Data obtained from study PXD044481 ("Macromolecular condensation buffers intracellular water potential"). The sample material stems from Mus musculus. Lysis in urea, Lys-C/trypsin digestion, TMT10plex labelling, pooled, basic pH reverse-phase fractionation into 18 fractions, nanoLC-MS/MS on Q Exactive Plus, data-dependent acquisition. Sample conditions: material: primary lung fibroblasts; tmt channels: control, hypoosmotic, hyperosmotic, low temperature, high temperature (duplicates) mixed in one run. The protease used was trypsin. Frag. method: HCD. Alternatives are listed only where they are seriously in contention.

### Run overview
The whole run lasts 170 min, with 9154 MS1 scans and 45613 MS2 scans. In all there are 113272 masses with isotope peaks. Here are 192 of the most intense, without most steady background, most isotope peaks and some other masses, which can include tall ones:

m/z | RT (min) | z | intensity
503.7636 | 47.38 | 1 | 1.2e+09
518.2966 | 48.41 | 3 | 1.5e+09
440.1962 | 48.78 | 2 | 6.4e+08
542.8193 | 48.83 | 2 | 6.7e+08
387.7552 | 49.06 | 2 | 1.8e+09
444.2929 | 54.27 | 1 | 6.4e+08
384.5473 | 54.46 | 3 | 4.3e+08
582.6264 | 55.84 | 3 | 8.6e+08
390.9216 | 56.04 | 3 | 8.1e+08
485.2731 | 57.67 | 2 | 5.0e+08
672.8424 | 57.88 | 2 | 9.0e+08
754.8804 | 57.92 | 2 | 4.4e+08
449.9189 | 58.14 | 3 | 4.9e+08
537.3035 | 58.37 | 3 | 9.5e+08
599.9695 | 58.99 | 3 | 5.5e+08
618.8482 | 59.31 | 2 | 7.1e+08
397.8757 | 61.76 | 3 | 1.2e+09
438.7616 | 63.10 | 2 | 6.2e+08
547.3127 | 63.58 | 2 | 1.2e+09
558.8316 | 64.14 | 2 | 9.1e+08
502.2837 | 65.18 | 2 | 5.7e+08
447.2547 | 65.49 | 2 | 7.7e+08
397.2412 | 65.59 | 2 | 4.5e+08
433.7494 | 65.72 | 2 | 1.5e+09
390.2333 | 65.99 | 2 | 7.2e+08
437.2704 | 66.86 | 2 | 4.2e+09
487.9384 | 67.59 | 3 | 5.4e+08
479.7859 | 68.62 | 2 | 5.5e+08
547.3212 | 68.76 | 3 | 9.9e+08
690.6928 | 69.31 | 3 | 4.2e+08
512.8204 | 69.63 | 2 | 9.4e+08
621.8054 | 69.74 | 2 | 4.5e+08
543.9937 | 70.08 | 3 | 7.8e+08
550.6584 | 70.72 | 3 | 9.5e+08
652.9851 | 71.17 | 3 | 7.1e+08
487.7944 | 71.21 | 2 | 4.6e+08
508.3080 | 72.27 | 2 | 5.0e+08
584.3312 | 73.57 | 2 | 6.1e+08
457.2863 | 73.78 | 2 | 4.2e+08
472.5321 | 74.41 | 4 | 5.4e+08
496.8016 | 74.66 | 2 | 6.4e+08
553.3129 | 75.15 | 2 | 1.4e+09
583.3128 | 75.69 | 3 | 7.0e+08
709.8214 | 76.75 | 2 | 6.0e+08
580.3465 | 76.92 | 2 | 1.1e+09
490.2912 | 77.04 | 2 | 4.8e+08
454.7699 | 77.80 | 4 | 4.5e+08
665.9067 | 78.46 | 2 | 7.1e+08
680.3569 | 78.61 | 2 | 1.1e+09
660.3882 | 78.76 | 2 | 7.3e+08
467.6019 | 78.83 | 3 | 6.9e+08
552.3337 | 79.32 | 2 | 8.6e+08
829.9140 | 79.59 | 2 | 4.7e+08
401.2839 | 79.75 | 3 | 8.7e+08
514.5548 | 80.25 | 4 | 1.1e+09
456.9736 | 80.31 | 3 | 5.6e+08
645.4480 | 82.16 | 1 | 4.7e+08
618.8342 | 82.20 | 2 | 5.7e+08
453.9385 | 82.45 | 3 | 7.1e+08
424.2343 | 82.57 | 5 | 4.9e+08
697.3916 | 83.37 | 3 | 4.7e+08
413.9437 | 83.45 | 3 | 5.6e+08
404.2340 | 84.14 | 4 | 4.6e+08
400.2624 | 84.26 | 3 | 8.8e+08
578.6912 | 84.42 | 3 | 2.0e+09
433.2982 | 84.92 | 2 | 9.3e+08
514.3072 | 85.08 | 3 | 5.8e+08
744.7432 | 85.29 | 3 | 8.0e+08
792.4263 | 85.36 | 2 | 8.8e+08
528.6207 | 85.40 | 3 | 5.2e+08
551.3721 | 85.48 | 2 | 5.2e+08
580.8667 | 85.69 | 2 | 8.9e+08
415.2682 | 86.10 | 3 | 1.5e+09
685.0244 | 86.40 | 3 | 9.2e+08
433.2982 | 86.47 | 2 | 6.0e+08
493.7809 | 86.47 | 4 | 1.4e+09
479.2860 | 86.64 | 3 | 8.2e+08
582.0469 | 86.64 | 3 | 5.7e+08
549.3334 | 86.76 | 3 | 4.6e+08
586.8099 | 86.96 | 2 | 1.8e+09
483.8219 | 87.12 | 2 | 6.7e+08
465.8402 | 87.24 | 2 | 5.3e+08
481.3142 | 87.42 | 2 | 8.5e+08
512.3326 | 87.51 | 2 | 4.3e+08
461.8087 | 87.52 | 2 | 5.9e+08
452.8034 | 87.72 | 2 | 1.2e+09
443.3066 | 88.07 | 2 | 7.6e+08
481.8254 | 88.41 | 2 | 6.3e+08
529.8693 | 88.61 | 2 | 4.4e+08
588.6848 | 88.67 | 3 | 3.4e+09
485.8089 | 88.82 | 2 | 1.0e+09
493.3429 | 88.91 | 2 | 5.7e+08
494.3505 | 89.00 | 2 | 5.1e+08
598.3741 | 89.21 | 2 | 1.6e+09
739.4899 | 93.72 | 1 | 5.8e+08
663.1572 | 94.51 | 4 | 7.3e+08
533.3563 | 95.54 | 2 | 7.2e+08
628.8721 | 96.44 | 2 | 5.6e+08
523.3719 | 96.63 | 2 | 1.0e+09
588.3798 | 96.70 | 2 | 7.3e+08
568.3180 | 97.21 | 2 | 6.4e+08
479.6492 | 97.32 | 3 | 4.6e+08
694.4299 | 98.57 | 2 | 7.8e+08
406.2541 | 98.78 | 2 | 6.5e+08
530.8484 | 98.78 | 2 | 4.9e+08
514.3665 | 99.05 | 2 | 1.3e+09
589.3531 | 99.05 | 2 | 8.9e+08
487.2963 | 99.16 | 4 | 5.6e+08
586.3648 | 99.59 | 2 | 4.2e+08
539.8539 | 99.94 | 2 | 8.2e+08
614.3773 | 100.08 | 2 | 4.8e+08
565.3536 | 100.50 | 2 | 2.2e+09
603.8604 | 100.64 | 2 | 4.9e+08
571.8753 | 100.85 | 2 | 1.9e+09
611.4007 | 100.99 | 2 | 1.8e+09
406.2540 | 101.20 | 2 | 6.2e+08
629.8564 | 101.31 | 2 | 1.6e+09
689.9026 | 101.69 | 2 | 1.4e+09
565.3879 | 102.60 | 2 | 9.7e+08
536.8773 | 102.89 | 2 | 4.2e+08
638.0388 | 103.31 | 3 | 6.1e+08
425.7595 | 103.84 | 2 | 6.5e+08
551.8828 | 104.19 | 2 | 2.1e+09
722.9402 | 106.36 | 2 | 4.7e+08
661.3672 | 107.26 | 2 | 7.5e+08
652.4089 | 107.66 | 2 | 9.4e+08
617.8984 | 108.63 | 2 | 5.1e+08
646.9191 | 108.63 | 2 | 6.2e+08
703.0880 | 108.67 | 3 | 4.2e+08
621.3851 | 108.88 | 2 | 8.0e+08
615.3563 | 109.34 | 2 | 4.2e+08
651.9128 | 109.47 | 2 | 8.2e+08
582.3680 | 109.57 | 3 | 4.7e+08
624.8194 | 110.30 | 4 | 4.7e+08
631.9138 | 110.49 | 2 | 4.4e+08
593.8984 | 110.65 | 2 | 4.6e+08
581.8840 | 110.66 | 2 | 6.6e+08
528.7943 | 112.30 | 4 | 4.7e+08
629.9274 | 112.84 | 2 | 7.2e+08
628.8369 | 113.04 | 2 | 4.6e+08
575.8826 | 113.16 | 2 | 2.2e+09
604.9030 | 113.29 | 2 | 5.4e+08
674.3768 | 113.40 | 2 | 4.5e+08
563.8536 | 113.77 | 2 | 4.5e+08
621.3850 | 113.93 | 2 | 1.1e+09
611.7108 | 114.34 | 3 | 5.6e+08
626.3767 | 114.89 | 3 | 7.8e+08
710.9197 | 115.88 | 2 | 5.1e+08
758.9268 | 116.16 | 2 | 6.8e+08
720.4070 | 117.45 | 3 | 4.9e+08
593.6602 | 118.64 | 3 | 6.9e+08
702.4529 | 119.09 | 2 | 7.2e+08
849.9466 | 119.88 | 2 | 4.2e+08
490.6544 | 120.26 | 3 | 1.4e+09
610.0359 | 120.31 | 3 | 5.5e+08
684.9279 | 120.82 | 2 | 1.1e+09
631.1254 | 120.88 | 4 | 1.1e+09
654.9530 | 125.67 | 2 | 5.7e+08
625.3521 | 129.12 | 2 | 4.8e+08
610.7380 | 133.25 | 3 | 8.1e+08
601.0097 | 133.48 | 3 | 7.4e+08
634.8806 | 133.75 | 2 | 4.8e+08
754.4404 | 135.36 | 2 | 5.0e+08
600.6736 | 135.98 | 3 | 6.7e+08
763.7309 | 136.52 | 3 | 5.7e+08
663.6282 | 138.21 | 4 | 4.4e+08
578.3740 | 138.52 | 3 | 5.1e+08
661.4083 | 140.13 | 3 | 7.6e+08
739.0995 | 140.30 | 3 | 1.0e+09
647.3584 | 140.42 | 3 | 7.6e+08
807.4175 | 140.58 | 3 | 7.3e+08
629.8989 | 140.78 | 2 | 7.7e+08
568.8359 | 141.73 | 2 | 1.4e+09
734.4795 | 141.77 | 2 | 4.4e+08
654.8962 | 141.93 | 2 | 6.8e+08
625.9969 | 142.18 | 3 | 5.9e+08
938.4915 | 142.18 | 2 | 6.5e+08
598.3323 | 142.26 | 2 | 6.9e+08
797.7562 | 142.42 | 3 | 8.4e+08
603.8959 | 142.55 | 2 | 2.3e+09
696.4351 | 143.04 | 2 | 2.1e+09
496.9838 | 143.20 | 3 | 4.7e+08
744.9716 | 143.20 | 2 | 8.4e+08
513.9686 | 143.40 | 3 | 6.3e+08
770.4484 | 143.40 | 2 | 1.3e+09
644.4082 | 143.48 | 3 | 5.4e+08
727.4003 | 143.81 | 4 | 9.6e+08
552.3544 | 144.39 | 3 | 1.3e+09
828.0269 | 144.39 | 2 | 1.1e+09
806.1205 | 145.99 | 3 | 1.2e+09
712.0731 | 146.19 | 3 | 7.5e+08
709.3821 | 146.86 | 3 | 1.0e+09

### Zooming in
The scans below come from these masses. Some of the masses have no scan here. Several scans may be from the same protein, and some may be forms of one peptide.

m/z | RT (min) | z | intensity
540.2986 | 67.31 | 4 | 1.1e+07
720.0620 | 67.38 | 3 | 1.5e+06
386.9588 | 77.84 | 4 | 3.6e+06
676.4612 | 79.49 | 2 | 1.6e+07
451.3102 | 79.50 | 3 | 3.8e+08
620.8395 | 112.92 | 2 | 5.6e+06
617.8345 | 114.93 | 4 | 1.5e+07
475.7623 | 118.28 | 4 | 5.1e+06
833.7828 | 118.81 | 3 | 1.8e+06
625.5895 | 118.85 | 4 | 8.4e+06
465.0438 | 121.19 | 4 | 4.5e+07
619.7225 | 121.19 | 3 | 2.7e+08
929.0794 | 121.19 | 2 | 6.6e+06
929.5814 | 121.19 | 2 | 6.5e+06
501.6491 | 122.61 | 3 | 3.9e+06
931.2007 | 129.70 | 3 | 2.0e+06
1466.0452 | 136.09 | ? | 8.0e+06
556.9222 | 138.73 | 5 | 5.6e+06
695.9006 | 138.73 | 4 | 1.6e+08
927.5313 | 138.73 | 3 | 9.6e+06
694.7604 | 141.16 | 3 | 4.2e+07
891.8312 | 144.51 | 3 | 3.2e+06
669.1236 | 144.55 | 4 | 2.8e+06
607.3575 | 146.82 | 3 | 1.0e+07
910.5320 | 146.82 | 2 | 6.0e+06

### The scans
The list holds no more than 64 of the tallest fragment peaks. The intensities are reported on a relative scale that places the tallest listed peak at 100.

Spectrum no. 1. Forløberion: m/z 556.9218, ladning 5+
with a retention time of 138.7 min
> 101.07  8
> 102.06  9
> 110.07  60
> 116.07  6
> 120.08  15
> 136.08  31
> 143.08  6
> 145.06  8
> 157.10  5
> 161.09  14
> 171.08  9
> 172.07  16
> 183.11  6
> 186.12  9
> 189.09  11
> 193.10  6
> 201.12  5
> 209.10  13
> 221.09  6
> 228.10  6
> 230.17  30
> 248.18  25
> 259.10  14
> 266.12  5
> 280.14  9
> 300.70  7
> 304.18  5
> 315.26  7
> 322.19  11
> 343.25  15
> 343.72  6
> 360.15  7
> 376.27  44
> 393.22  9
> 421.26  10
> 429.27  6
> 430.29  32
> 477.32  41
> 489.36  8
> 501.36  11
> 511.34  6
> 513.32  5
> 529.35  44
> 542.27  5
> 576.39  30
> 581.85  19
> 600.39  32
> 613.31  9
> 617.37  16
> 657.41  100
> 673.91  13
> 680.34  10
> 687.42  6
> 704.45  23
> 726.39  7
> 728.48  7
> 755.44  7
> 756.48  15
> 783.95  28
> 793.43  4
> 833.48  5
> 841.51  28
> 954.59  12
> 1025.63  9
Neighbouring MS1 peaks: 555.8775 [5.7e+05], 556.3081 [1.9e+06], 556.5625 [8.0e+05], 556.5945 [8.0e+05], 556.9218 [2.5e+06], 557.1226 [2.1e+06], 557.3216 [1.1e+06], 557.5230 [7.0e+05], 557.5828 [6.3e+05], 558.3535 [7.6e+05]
Fragment assignments:
* 376.27 = y1+
* 477.32 = y2+
* 576.39 = y3+
* 704.45 = y4+
* 841.51 = y5+
* 421.26 = y5++
* 954.59 = y6+
* 1025.63 = y7+
* 513.32 = y7++
* 581.85 = y8++
* 617.37 = y9++
* 673.91 = y10++
* 755.44 = y11++
* 783.95 = y12++
* 833.48 = y13++
* 343.25 = b1+
* 430.29 = b2+
* 529.35 = b3+
* 600.39 = b4+
* 657.41 = b5+
* 756.48 = b6+
* 687.42 = y4-NH3+
* 343.72 = y4-H2O++
* 511.34 = b3-H2O+
* 315.26 = a1+
* 501.36 = a3+
* 728.48 = a6+
* 145.06 = internal SG
* 157.10 = internal GV
* 161.09 = internal TS-CO
* 171.08 = internal TS-H2O
* 172.07 = internal GN
* 183.11 = internal VT-H2O
* 189.09 = internal TS
* 193.10 = internal GY-CO
* 201.12 = internal VT
* 209.10 = internal AH
* 221.09 = internal GY
* 259.10 = internal SGN
* 266.12 = internal HQ
* 280.14 = internal AHA
* 322.19 = internal LAH
* 360.15 = internal TSGN
* 393.22 = internal LAHA
* 101.07 = imm(Q)
* 110.07 = imm(H)
* 136.08 = imm(Y)
* 230.17 = whole tag
Leading candidate: (tmt)-ISVAGVTSGNVGYLAHAIHQVTK(tmt) (99%)

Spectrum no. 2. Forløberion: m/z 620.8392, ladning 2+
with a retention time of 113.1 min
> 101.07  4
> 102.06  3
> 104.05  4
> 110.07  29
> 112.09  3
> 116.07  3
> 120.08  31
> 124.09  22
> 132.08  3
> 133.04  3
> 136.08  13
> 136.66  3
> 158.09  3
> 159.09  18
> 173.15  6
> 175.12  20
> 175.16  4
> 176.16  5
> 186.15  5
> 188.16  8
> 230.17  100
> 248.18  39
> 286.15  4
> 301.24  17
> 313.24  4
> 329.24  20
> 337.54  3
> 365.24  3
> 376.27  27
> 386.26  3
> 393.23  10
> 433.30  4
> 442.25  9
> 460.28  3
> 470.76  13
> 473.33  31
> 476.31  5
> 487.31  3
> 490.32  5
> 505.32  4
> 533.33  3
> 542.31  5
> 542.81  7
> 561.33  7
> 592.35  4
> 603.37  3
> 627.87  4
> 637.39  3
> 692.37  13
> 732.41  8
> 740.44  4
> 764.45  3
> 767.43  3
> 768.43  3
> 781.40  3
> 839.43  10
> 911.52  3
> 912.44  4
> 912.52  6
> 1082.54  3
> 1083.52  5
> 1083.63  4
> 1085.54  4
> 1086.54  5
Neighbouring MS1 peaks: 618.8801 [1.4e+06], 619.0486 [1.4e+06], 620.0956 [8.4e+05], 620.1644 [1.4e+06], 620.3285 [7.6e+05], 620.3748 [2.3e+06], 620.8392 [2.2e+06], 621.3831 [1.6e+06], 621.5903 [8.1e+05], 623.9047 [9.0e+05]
Fragment assignments:
* 175.12 = y1+
* 781.40 = y6+
* 912.44 = y7+
* 329.24 = b1+
* 460.28 = b2+
* 561.33 = b3+
* 692.37 = b4+
* 839.43 = b5+
* 158.09 = y1-NH3+
* 286.15 = y2-NH3+
* 301.24 = a1+
* 533.33 = a3+
* 101.07 = imm(Q)
* 104.05 = imm(M)
* 112.09 = imm(R-NH3)
* 120.08 = imm(F)
* 230.17 = whole tag
Leading candidate: (tmt)-VMTMFVQR (99%)

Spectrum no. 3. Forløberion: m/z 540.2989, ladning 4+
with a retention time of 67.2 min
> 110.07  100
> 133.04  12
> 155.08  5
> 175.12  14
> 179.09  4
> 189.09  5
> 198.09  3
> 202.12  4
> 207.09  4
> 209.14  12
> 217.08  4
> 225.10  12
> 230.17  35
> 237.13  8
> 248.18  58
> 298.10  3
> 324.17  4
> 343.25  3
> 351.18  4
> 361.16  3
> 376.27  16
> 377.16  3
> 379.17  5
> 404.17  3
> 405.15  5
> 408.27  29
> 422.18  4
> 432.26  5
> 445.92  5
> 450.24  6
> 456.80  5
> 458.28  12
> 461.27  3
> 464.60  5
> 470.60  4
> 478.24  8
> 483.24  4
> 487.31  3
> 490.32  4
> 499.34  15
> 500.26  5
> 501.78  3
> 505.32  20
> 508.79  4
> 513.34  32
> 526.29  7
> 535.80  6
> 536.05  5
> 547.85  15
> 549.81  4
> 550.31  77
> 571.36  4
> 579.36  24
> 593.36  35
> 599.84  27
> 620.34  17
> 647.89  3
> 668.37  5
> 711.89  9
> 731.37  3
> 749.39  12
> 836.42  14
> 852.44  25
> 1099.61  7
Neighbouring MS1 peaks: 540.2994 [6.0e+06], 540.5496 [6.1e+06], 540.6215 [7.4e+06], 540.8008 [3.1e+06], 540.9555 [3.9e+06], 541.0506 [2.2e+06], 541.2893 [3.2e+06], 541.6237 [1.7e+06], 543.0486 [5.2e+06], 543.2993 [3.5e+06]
Fragment assignments:
* 376.27 = y1+
* 505.32 = y2+
* 620.34 = y3+
* 749.39 = y4+
* 836.42 = y5+
* 343.25 = b1+
* 458.28 = b2+
* 408.27 = b3++
* 456.80 = b4++
* 513.34 = b5++
* 593.36 = b6++
* 470.60 = b8+++
* 487.31 = y2-H2O+
* 731.37 = y4-H2O+
* 478.24 = y6-H2O++
* 535.80 = prec-H2O++++
* 536.05 = prec-NH3++++
* 189.09 = internal SE-CO
* 207.09 = internal HS-H2O
* 217.08 = internal SE
* 225.10 = internal HS
* 298.10 = internal C(cam)H
* 110.07 = imm(H)
* 133.04 = imm(C(cam))
* 230.17 = whole tag
Leading candidate: (tmt)-IDK(tmt)PLC(cam)HSEDEK(tmt) (99%)

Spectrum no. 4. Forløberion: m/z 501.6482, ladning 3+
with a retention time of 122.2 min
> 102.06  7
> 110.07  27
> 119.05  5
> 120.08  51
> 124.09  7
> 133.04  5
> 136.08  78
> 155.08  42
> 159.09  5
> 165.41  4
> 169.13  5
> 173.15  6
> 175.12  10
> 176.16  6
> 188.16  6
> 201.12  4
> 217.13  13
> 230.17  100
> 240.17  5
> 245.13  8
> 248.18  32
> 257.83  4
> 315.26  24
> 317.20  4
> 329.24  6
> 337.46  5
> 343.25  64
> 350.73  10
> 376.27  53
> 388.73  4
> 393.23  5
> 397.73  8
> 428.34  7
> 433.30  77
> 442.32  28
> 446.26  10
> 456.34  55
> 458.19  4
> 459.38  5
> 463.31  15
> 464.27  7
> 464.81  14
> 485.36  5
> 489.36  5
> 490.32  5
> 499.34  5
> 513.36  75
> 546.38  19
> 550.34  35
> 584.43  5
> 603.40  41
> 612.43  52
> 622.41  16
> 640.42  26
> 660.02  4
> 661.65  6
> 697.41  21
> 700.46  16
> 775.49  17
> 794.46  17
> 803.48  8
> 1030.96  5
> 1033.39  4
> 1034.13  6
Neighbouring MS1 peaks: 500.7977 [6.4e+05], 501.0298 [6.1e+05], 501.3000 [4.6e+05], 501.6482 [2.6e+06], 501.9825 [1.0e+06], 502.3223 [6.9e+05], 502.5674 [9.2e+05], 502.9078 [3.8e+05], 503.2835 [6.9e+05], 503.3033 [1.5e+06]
Fragment assignments:
* 376.27 = y1+
* 433.30 = y2+
* 546.38 = y3+
* 603.40 = y4+
* 700.46 = y5+
* 350.73 = y5++
* 343.25 = b1+
* 456.34 = b2+
* 640.42 = b4+
* 803.48 = b5+
* 622.41 = b4-H2O+
* 315.26 = a1+
* 428.34 = a2+
* 612.43 = a4+
* 775.49 = a5+
* 155.08 = internal PG
* 136.08 = imm(Y)
* 230.17 = whole tag
Leading candidate: (tmt)-LLPSYPGIGK(tmt) (99%)

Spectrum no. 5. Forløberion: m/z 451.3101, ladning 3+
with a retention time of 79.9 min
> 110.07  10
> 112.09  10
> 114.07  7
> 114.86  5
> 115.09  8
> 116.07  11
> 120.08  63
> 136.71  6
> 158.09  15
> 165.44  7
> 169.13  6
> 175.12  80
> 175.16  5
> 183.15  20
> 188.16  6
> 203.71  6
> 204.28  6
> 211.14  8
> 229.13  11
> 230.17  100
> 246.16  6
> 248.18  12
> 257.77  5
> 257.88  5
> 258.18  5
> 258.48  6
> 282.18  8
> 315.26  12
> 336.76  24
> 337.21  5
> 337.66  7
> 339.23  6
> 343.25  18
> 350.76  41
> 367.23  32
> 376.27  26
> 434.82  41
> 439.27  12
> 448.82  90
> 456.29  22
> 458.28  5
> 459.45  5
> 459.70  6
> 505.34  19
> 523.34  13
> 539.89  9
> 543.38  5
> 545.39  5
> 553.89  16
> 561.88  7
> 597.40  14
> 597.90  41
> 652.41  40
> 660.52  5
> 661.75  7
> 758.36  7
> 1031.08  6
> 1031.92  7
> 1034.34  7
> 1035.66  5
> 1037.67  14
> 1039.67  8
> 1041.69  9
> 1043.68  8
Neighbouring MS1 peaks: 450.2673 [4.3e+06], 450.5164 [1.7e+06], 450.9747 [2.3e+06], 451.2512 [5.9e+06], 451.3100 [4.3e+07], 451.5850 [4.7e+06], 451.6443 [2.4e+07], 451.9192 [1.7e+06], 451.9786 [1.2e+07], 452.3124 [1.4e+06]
Fragment assignments:
* 175.12 = y1+
* 246.16 = y2+
* 456.29 = y4+
* 652.41 = y6+
* 505.34 = y7++
* 343.25 = b1+
* 350.76 = b2++
* 448.82 = b4++
* 553.89 = b6++
* 158.09 = y1-NH3+
* 229.13 = y2-NH3+
* 439.27 = y4-NH3+
* 315.26 = a1+
* 282.18 = internal PIA
* 112.09 = imm(R-NH3)
* 230.17 = whole tag
Leading candidate: (tmt)-LK(tmt)PVPIAR (99%)

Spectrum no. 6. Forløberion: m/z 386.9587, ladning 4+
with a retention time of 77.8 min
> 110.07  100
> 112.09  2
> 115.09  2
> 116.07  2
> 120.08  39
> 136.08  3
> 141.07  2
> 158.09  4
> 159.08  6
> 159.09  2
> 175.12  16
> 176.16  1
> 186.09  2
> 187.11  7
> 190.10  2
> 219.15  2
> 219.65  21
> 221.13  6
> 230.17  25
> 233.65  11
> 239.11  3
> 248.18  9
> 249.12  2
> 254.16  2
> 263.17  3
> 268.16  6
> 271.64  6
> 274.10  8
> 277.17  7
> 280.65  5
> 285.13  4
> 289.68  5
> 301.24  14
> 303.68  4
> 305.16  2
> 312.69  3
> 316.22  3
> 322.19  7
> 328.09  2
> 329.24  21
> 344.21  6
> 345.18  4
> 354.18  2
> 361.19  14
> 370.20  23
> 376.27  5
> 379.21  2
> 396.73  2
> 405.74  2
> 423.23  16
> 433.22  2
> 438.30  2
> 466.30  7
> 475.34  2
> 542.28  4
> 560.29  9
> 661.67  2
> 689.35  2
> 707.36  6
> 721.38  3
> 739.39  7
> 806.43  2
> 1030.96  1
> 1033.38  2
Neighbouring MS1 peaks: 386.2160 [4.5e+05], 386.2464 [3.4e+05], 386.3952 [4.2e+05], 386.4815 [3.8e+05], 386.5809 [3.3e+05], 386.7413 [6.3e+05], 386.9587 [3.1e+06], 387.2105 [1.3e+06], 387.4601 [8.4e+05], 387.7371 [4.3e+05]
Fragment assignments:
* 175.12 = y1+
* 322.19 = y2+
* 423.23 = y3+
* 560.29 = y4+
* 280.65 = y4++
* 707.36 = y5+
* 354.18 = y5++
* 806.43 = y6+
* 329.24 = b1+
* 466.30 = b2+
* 233.65 = b2++
* 277.17 = b3++
* 312.69 = b4++
* 739.39 = b5+
* 370.20 = b5++
* 158.09 = y1-NH3+
* 305.16 = y2-NH3+
* 542.28 = y4-H2O+
* 271.64 = y4-H2O++
* 689.35 = y5-H2O+
* 345.18 = y5-H2O++
* 268.16 = b3-H2O++
* 303.68 = b4-H2O++
* 721.38 = b5-H2O+
* 361.19 = b5-H2O++
* 301.24 = a1+
* 438.30 = a2+
* 141.07 = internal SA-H2O
* 159.08 = internal SA
* 221.13 = internal TF-CO
* 239.11 = internal HT
* 249.12 = internal TF
* 274.10 = internal SAD
* 285.13 = internal FH
* 110.07 = imm(H)
* 112.09 = imm(R-NH3)
* 120.08 = imm(F)
* 230.17 = whole tag
Leading candidate: (tmt)-VHSADVFHTFR (99%)

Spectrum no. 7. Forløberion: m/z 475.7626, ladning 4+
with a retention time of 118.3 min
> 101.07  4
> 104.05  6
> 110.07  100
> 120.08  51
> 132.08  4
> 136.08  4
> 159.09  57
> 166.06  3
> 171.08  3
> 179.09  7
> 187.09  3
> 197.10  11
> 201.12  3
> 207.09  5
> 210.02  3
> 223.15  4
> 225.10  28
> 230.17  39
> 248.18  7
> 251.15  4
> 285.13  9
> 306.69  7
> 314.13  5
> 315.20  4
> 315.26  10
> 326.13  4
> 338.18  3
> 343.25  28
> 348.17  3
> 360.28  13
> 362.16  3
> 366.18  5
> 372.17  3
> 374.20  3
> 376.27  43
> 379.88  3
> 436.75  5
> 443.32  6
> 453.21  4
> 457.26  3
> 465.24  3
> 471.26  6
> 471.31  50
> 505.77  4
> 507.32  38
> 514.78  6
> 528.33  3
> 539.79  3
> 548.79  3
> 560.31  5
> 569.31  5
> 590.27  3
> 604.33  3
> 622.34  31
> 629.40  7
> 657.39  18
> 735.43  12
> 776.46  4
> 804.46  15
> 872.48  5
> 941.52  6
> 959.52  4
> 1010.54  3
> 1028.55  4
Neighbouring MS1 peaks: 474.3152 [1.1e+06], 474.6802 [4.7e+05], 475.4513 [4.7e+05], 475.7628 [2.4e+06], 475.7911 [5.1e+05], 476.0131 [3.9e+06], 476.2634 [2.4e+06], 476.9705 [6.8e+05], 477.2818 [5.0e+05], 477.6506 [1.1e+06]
Fragment assignments:
* 376.27 = y1+
* 507.32 = y2+
* 622.34 = y3+
* 735.43 = y4+
* 872.48 = y5+
* 436.75 = y5++
* 959.52 = y6+
* 548.79 = y7++
* 343.25 = b1+
* 471.31 = b2+
* 657.39 = b3+
* 804.46 = b4+
* 941.52 = b5+
* 471.26 = b5++
* 1028.55 = b6+
* 514.78 = b6++
* 465.24 = b9+++
* 604.33 = y3-H2O+
* 539.79 = y7-H2O++
* 1010.54 = b6-H2O+
* 505.77 = b6-H2O++
* 315.26 = a1+
* 443.32 = a2+
* 629.40 = a3+
* 776.46 = a4+
* 197.10 = internal HS-CO
* 207.09 = internal HS-H2O
* 223.15 = internal HL-CO
* 225.10 = internal HS
* 251.15 = internal HL
* 285.13 = internal FH
* 338.18 = internal SHL
* 362.16 = internal HSH
* 366.18 = internal HLD
* 372.17 = internal FHS
* 453.21 = internal SHLD
* 101.07 = imm(Q)
* 104.05 = imm(M)
* 110.07 = imm(H)
* 120.08 = imm(F)
* 159.09 = imm(W)
* 230.17 = whole tag
Leading candidate: (tmt)-LQWFHSHLDMK(tmt) (99%)

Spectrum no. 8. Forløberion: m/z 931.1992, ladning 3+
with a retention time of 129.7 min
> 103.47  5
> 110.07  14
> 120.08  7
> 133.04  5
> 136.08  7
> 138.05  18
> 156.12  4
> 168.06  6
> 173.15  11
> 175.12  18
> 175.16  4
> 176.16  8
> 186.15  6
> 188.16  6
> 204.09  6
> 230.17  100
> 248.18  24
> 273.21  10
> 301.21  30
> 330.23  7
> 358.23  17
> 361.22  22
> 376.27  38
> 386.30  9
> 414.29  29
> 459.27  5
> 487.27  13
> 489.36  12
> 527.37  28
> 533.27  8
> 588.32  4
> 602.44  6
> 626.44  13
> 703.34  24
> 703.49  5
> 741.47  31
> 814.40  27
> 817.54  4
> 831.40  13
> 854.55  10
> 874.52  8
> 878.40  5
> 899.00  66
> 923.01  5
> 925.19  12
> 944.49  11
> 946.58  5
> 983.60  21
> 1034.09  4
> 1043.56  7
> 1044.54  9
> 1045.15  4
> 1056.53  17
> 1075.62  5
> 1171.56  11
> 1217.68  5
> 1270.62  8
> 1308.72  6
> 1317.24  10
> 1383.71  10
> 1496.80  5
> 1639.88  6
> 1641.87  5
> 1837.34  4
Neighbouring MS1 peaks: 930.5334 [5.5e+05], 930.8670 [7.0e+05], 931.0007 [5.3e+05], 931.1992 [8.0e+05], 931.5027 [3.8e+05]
Fragment assignments:
* 376.27 = y1+
* 489.36 = y2+
* 602.44 = y3+
* 703.49 = y4+
* 817.54 = y5+
* 946.58 = y6+
* 1075.62 = y7+
* 358.23 = b1+
* 487.27 = b2+
* 588.32 = b3+
* 703.34 = b4+
* 831.40 = b5+
* 944.49 = b6+
* 1043.56 = b7+
* 923.01 = b12++
* 1044.54 = b14++
* 330.23 = a1+
* 459.27 = a2+
* 230.17 = whole tag
Leading candidate: (tmt)-QETDQLVSN(deam)LK(tmt)EENTLLK(tmt) at M+1 (55%) / (tmt)-QETDQLVSNLK(tmt)EENTLLK(tmt) at M+2 (30%)

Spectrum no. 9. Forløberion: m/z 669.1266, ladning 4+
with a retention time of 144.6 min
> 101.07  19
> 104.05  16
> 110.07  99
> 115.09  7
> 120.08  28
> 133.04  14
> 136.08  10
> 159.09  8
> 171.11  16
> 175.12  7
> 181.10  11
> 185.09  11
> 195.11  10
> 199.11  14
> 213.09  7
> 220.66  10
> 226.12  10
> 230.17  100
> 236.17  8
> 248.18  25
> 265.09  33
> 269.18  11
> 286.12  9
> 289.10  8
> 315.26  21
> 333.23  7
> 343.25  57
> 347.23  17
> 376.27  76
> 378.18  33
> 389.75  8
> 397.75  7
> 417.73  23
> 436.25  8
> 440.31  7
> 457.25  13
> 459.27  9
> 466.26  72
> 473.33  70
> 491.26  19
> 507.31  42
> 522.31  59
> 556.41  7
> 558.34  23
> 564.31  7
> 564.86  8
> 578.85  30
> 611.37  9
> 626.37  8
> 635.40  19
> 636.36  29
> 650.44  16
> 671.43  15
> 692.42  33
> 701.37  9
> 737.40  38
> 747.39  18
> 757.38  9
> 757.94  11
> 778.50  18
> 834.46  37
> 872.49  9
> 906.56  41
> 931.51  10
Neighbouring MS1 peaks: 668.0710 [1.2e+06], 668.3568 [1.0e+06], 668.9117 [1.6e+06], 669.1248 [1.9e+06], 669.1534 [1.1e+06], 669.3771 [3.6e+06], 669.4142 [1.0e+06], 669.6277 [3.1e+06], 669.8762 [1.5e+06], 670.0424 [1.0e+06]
Fragment assignments:
* 376.27 = y1+
* 507.31 = y2+
* 636.36 = y3+
* 737.40 = y4+
* 834.46 = y5+
* 417.73 = y5++
* 931.51 = y6+
* 466.26 = y6++
* 343.25 = b1+
* 440.31 = b2+
* 650.44 = b4+
* 778.50 = b5+
* 906.56 = b6+
* 522.31 = b7++
* 578.85 = b8++
* 635.40 = b9++
* 692.42 = b10++
* 757.94 = b11++
* 457.25 = y6-H2O++
* 315.26 = a1+
* 171.11 = internal PT-CO
* 181.10 = internal PT-H2O
* 185.09 = internal DP-CO
* 195.11 = internal PP
* 199.11 = internal PT
* 213.09 = internal DP
* 436.25 = internal PPIQ
* 564.31 = internal PPIQQ
* 701.37 = internal PPIQQH
* 101.07 = imm(Q)
* 104.05 = imm(M)
* 110.07 = imm(H)
* 230.17 = whole tag
Leading candidate: (tmt)-LPPIQQHILNMLDPPTEMK(tmt) (99%)

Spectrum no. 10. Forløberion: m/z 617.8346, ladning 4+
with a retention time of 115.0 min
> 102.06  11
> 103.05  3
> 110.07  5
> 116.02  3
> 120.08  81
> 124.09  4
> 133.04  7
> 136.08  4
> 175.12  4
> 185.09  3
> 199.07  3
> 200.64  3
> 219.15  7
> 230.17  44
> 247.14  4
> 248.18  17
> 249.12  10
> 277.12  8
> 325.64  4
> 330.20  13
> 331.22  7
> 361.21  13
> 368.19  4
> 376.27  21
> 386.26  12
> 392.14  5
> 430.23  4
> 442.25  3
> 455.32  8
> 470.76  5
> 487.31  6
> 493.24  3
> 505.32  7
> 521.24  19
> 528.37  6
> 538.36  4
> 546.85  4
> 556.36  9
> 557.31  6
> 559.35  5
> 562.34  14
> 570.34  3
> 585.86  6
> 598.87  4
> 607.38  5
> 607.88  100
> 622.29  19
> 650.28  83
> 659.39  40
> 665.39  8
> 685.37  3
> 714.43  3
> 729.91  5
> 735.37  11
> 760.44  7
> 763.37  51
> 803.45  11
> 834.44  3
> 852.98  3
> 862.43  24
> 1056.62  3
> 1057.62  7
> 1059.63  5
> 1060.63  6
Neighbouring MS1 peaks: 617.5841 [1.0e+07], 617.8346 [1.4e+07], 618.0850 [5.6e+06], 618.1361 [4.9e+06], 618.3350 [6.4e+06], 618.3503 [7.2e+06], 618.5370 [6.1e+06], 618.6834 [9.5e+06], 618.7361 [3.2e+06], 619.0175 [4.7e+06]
Fragment assignments:
* 376.27 = y1+
* 505.32 = y2+
* 562.34 = y3+
* 659.39 = y4+
* 330.20 = y4++
* 760.44 = y5+
* 559.35 = y6++
* 607.88 = y7++
* 665.39 = y8++
* 729.91 = y9++
* 803.45 = y10++
* 852.98 = y11++
* 361.21 = b1+
* 521.24 = b2+
* 650.28 = b3+
* 763.37 = b4+
* 862.43 = b5+
* 487.31 = y2-H2O+
* 598.87 = y7-H2O++
* 493.24 = a2+
* 622.29 = a3+
* 735.37 = a4+
* 834.44 = a5+
* 219.15 = internal VF-CO
* 247.14 = internal VF
* 249.12 = internal FE-CO
* 277.12 = internal FE
* 392.14 = internal FED
* 455.32 = internal PK(tmt)
* 538.36 = internal PK(tmt)T-H2O
* 556.36 = internal PK(tmt)T
* 570.34 = internal DPK(tmt)
* 102.06 = imm(E)
* 120.08 = imm(F)
* 133.04 = imm(C(cam))
* 230.17 = whole tag
Leading candidate: (tmt)-MC(cam)EIVFEDPK(tmt)TPGEK(tmt) at M+1 (99%)

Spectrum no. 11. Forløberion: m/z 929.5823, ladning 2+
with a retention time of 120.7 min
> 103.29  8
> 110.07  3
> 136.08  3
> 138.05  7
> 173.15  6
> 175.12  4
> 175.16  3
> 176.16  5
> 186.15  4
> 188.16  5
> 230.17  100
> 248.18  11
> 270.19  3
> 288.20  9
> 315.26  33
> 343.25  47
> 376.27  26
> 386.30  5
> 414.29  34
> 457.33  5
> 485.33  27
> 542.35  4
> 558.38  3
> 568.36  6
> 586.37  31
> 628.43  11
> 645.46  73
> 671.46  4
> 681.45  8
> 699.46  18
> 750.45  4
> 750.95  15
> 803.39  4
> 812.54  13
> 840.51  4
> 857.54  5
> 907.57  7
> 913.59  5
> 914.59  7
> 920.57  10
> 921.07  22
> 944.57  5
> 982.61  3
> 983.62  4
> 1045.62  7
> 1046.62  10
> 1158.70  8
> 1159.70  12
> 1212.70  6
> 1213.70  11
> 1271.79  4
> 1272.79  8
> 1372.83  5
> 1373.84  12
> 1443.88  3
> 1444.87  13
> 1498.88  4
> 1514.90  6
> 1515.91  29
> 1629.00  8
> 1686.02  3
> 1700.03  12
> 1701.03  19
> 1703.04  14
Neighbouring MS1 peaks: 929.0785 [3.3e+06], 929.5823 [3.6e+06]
Fragment assignments:
* 376.27 = y1+
* 645.46 = y3+
* 857.54 = y5+
* 944.57 = y6+
* 1045.62 = y7+
* 1158.70 = y8+
* 1271.79 = y9+
* 1372.83 = y10+
* 1443.88 = y11+
* 1514.90 = y12+
* 343.25 = b1+
* 414.29 = b2+
* 485.33 = b3+
* 586.37 = b4+
* 699.46 = b5+
* 812.54 = b6+
* 913.59 = b7+
* 1212.70 = b10+
* 628.43 = y3-NH3+
* 840.51 = y5-NH3+
* 568.36 = b4-H2O+
* 681.45 = b5-H2O+
* 982.61 = b8-H2O+
* 315.26 = a1+
* 386.30 = a2+
* 457.33 = a3+
* 558.38 = a4+
* 671.46 = a5+
* 920.57 = prec-NH3++
* 270.19 = internal LR
* 230.17 = whole tag
* 914.59 = b7+ isotope
* 983.62 = b8-H2O+ isotope
* 1046.62 = y7+ isotope
* 1159.70 = y8+ isotope
* 1213.70 = b10+ isotope
* 1272.79 = y9+ isotope
* 1373.84 = y10+ isotope
* 1444.87 = y11+ isotope
* 1515.91 = y12+ isotope
Leading candidate: (tmt)-IAATILTSPDLRK(tmt) at M+1 (99%)

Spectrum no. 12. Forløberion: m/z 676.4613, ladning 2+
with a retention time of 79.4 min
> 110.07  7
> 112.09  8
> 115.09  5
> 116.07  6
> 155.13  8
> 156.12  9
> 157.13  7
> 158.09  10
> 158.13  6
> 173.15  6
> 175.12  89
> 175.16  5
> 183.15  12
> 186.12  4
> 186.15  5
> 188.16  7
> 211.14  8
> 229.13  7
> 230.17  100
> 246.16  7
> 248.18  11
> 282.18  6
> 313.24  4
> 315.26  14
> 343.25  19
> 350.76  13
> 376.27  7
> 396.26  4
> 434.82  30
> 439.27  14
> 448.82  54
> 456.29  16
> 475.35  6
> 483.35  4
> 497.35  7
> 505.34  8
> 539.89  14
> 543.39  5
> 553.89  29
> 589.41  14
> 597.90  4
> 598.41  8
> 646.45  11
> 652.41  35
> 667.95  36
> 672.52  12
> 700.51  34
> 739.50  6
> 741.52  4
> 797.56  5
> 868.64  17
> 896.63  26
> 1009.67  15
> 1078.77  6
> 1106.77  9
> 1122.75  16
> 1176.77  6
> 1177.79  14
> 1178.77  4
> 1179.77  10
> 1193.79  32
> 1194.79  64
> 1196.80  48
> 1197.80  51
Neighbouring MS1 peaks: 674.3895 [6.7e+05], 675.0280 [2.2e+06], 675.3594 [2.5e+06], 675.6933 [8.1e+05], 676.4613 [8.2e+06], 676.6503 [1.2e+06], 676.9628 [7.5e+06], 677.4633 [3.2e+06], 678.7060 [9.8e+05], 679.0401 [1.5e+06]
The same neutral mass as scan 5, at another charge. Shared peaks include that scan's b1+, b4++, b6++, y1+, y2+, y4+, y6+ and y7++.
Fragment assignments:
* 175.12 = y1+
* 246.16 = y2+
* 456.29 = y4+
* 652.41 = y6+
* 1009.67 = y7+
* 505.34 = y7++
* 343.25 = b1+
* 700.51 = b2+
* 797.56 = b3+
* 896.63 = b4+
* 448.82 = b4++
* 497.35 = b5++
* 1106.77 = b6+
* 553.89 = b6++
* 589.41 = b7++
* 158.09 = y1-NH3+
* 229.13 = y2-NH3+
* 439.27 = y4-NH3+
* 315.26 = a1+
* 672.52 = a2+
* 868.64 = a4+
* 1078.77 = a6+
* 667.95 = prec-NH3++
* 183.15 = internal PI-CO
* 211.14 = internal PI
* 282.18 = internal PIA
* 112.09 = imm(R-NH3)
* 230.17 = whole tag
Leading candidate: (tmt)-LK(tmt)PVPIAR (99%)

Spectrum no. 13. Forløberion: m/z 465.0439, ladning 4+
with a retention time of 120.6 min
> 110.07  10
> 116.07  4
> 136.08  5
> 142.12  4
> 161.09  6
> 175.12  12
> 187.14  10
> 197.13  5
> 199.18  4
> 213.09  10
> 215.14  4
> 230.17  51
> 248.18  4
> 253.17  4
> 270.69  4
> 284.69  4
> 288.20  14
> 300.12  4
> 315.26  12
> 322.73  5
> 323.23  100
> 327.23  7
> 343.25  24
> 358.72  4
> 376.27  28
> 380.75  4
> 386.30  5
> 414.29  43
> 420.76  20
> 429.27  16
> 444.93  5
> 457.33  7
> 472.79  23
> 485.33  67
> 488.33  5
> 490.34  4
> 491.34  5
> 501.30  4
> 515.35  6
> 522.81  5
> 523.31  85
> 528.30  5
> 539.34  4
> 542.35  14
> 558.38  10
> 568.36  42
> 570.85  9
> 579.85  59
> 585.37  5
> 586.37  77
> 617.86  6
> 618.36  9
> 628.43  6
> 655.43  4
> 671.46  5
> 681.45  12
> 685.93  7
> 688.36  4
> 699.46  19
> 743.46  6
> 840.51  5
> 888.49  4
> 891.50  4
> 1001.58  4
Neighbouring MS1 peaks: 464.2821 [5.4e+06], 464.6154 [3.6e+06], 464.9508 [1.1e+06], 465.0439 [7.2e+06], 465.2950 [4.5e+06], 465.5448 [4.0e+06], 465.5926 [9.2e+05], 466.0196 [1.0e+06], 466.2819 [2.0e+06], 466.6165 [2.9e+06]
Fragment assignments:
* 376.27 = y1+
* 323.23 = y3++
* 380.75 = y4++
* 429.27 = y5++
* 472.79 = y6++
* 523.31 = y7++
* 579.85 = y8++
* 343.25 = b1+
* 414.29 = b2+
* 485.33 = b3+
* 586.37 = b4+
* 699.46 = b5+
* 515.35 = y2-NH3+
* 628.43 = y3-NH3+
* 743.46 = y4-NH3+
* 840.51 = y5-NH3+
* 420.76 = y5-NH3++
* 570.85 = y8-H2O++
* 568.36 = b4-H2O+
* 681.45 = b5-H2O+
* 315.26 = a1+
* 386.30 = a2+
* 457.33 = a3+
* 558.38 = a4+
* 671.46 = a5+
* 187.14 = internal TI-CO
* 197.13 = internal TI-H2O
* 213.09 = internal PD
* 215.14 = internal TI
* 300.12 = internal SPD
* 230.17 = whole tag
Leading candidate: (tmt)-IAATILTSPDLRK(tmt) (99%)

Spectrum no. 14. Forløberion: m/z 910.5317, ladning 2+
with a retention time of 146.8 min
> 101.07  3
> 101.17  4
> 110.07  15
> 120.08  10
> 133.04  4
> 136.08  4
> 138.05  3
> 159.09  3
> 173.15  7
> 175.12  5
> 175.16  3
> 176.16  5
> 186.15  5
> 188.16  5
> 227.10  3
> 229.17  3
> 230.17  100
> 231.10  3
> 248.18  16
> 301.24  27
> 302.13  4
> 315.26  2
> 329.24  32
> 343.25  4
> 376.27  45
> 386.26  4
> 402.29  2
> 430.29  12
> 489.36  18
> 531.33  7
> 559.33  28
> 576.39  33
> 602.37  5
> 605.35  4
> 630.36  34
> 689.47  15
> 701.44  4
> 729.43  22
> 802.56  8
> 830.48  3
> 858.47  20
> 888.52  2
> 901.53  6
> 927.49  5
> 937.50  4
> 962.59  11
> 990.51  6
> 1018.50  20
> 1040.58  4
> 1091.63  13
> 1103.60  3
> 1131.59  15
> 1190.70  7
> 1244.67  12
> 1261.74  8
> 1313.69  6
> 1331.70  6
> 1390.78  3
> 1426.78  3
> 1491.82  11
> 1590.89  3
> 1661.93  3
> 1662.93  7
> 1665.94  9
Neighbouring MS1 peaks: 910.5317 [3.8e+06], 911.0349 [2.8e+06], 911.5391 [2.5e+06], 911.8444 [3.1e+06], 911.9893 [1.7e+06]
Fragment assignments:
* 376.27 = y1+
* 489.36 = y2+
* 576.39 = y3+
* 689.47 = y4+
* 802.56 = y5+
* 962.59 = y6+
* 1091.63 = y7+
* 1190.70 = y8+
* 1261.74 = y9+
* 1390.78 = y10+
* 1491.82 = y11+
* 329.24 = b1+
* 430.29 = b2+
* 559.33 = b3+
* 630.36 = b4+
* 729.43 = b5+
* 858.47 = b6+
* 1018.50 = b7+
* 1131.59 = b8+
* 1244.67 = b9+
* 1331.70 = b10+
* 1313.69 = b10-H2O+
* 1426.78 = b11-H2O+
* 301.24 = a1+
* 402.29 = a2+
* 531.33 = a3+
* 602.37 = a4+
* 701.44 = a5+
* 830.48 = a6+
* 990.51 = a7+
* 1103.60 = a8+
* 901.53 = prec-H2O++
* 231.10 = internal TE
* 302.13 = internal TEA
* 133.04 = imm(C(cam))
* 230.17 = whole tag
Leading candidate: (tmt)-VTEAVEC(cam)LLSLK(tmt) (99%)

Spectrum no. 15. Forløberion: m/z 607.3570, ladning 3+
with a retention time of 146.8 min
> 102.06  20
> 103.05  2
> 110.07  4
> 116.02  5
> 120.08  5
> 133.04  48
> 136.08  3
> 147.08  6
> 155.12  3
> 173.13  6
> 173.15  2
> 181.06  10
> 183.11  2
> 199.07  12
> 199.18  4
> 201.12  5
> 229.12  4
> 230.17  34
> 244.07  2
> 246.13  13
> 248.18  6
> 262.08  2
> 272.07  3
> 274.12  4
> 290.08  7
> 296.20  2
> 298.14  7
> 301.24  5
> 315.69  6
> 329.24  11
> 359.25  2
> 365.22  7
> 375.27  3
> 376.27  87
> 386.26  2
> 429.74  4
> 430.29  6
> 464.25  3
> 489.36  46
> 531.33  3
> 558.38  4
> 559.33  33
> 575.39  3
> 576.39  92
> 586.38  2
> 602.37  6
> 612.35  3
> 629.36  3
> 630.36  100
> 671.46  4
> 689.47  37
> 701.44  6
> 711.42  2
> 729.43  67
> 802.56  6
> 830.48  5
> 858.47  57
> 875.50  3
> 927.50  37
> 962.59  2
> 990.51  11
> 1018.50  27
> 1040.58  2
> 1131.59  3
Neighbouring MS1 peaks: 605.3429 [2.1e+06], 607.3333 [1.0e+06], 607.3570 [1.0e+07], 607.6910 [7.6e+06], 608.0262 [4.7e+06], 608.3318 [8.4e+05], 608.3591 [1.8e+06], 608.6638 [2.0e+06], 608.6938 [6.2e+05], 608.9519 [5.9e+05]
Same neutral mass as scan 14, in a different charge state and at about the same time. Shared peaks include scan 14's b7+, b8+, y1+, y2+, y3+, y4+, y5+ and y6+.
Fragment assignments:
* 376.27 = y1+
* 489.36 = y2+
* 576.39 = y3+
* 689.47 = y4+
* 802.56 = y5+
* 962.59 = y6+
* 329.24 = b1+
* 430.29 = b2+
* 559.33 = b3+
* 630.36 = b4+
* 729.43 = b5+
* 858.47 = b6+
* 1018.50 = b7+
* 1131.59 = b8+
* 359.25 = y1-NH3+
* 558.38 = y3-H2O+
* 671.46 = y4-H2O+
* 612.35 = b4-H2O+
* 711.42 = b5-H2O+
* 301.24 = a1+
* 531.33 = a3+
* 602.37 = a4+
* 701.44 = a5+
* 830.48 = a6+
* 990.51 = a7+
* 173.13 = internal LS-CO
* 183.11 = internal LS-H2O
* 201.12 = internal LS
* 229.12 = internal VE
* 246.13 = internal C(cam)L-CO
* 262.08 = internal EC(cam)-CO
* 272.07 = internal EC(cam)-H2O
* 274.12 = internal C(cam)L
* 290.08 = internal EC(cam)
* 102.06 = imm(E)
* 133.04 = imm(C(cam))
* 230.17 = whole tag
Leading candidate: (tmt)-VTEAVEC(cam)LLSLK(tmt) (99%)

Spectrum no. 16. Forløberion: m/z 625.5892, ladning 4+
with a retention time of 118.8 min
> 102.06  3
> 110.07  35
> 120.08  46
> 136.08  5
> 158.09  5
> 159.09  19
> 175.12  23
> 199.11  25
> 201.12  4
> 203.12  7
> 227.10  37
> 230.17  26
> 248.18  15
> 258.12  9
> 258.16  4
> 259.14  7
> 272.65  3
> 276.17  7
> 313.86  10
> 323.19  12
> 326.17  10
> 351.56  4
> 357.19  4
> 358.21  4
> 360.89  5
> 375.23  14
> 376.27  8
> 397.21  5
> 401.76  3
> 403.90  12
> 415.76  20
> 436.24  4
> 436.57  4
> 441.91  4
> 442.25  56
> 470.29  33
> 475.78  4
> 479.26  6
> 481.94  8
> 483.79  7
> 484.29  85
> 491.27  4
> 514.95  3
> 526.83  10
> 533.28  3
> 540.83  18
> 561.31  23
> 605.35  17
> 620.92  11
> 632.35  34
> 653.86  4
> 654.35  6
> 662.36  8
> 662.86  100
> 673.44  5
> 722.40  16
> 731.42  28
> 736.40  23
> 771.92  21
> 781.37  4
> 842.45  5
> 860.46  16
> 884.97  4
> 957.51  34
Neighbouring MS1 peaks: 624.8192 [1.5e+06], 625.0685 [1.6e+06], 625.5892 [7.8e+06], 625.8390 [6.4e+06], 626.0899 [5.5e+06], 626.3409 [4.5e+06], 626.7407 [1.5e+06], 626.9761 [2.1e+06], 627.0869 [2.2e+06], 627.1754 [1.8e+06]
Fragment assignments:
* 175.12 = y1+
* 276.17 = y2+
* 375.23 = y3+
* 561.31 = y4+
* 632.35 = y5+
* 731.42 = y6+
* 860.46 = y7+
* 957.51 = y8+
* 479.26 = y8++
* 415.76 = b3++
* 484.29 = b4++
* 323.19 = b4+++
* 540.83 = b5++
* 360.89 = b5+++
* 605.35 = b6++
* 403.90 = b6+++
* 662.86 = b7++
* 442.25 = b7+++
* 736.40 = b8++
* 491.27 = b8+++
* 771.92 = b9++
* 514.95 = b9+++
* 884.97 = b11++
* 158.09 = y1-NH3+
* 258.16 = y2-H2O+
* 259.14 = y2-NH3+
* 358.21 = y3-NH3+
* 272.65 = y4-NH3++
* 842.45 = y7-H2O+
* 475.78 = b4-NH3++
* 653.86 = b7-H2O++
* 654.35 = b7-NH3++
* 199.11 = internal PE-CO
* 201.12 = internal VT
* 227.10 = internal PE
* 258.12 = internal AW
* 326.17 = internal PEV
* 357.19 = internal VAW
* 397.21 = internal APEV
* 102.06 = imm(E)
* 110.07 = imm(H)
* 120.08 = imm(F)
* 159.09 = imm(W)
* 230.17 = whole tag
Leading candidate: (tmt)-EK(tmt)NHIEDFAPEVAWVTR (99%)

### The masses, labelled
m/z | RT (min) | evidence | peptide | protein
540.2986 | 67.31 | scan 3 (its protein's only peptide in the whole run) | (tmt)-IDK(tmt)PLC(cam)HSEDEK(tmt) | Stim1 (rests on one peptide)
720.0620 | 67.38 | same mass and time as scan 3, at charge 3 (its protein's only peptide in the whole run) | (tmt)-IDK(tmt)PLC(cam)HSEDEK(tmt) | Stim1 (rests on one peptide)
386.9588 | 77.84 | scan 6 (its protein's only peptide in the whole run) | (tmt)-VHSADVFHTFR | Ptgis (rests on one peptide)
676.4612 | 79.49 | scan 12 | (tmt)-LK(tmt)PVPIAR | Capg
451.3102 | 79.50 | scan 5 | (tmt)-LK(tmt)PVPIAR | Capg
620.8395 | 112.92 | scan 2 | (tmt)-VMTMFVQR | Xrcc5
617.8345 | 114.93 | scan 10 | (tmt)-MC(cam)EIVFEDPK(tmt)TPGEK(tmt) at M+1 | Eprs1
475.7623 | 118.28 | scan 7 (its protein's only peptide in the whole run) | (tmt)-LQWFHSHLDMK(tmt) | Tma16 (rests on one peptide)
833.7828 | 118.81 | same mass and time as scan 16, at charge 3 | (tmt)-EK(tmt)NHIEDFAPEVAWVTR | Eprs1
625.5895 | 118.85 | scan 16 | (tmt)-EK(tmt)NHIEDFAPEVAWVTR | Eprs1
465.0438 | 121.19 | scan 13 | (tmt)-IAATILTSPDLRK(tmt) | Got2
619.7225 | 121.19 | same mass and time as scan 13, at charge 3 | (tmt)-IAATILTSPDLRK(tmt) | Got2
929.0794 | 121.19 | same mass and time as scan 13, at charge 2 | (tmt)-IAATILTSPDLRK(tmt) | Got2
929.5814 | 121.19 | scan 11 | (tmt)-IAATILTSPDLRK(tmt) at M+1 | Got2
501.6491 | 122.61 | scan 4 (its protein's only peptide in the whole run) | (tmt)-LLPSYPGIGK(tmt) | Nek4 (rests on one peptide)
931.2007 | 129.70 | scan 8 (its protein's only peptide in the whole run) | (tmt)-QETDQLVSN(deam)LK(tmt)EENTLLK(tmt) at M+1 (uncertain) | Myo5a (rests on one peptide)
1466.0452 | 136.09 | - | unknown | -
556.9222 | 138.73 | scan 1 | (tmt)-ISVAGVTSGNVGYLAHAIHQVTK(tmt) | Got2
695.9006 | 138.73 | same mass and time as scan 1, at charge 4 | (tmt)-ISVAGVTSGNVGYLAHAIHQVTK(tmt) | Got2
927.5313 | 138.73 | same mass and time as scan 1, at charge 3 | (tmt)-ISVAGVTSGNVGYLAHAIHQVTK(tmt) | Got2
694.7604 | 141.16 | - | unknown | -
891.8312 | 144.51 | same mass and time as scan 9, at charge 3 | (tmt)-LPPIQQHILNMLDPPTEMK(tmt) | Xrcc5
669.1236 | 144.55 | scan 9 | (tmt)-LPPIQQHILNMLDPPTEMK(tmt) | Xrcc5
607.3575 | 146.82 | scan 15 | (tmt)-VTEAVEC(cam)LLSLK(tmt) | Eprs1
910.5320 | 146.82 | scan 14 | (tmt)-VTEAVEC(cam)LLSLK(tmt) | Eprs1

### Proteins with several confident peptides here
- Scans 1, 11 and 13: 2 peptides of Aspartate aminotransferase, mitochondrial (Got2, P05202). These scans cover residues 326-338 and 408-430 of its 430 residues.
- Scans 2 and 9: 2 peptides of X-ray repair cross-complementing protein 5 (Xrcc5, P27641). These scans cover residues 37-44 and 505-523 of its 732 residues.
- Scans 10, 14, 15 and 16: 3 peptides of Bifunctional glutamate/proline--tRNA ligase (Eprs1, Q8CGC7). These scans cover residues 850-861, 1090-1106 and 1251-1265 of its 1512 residues.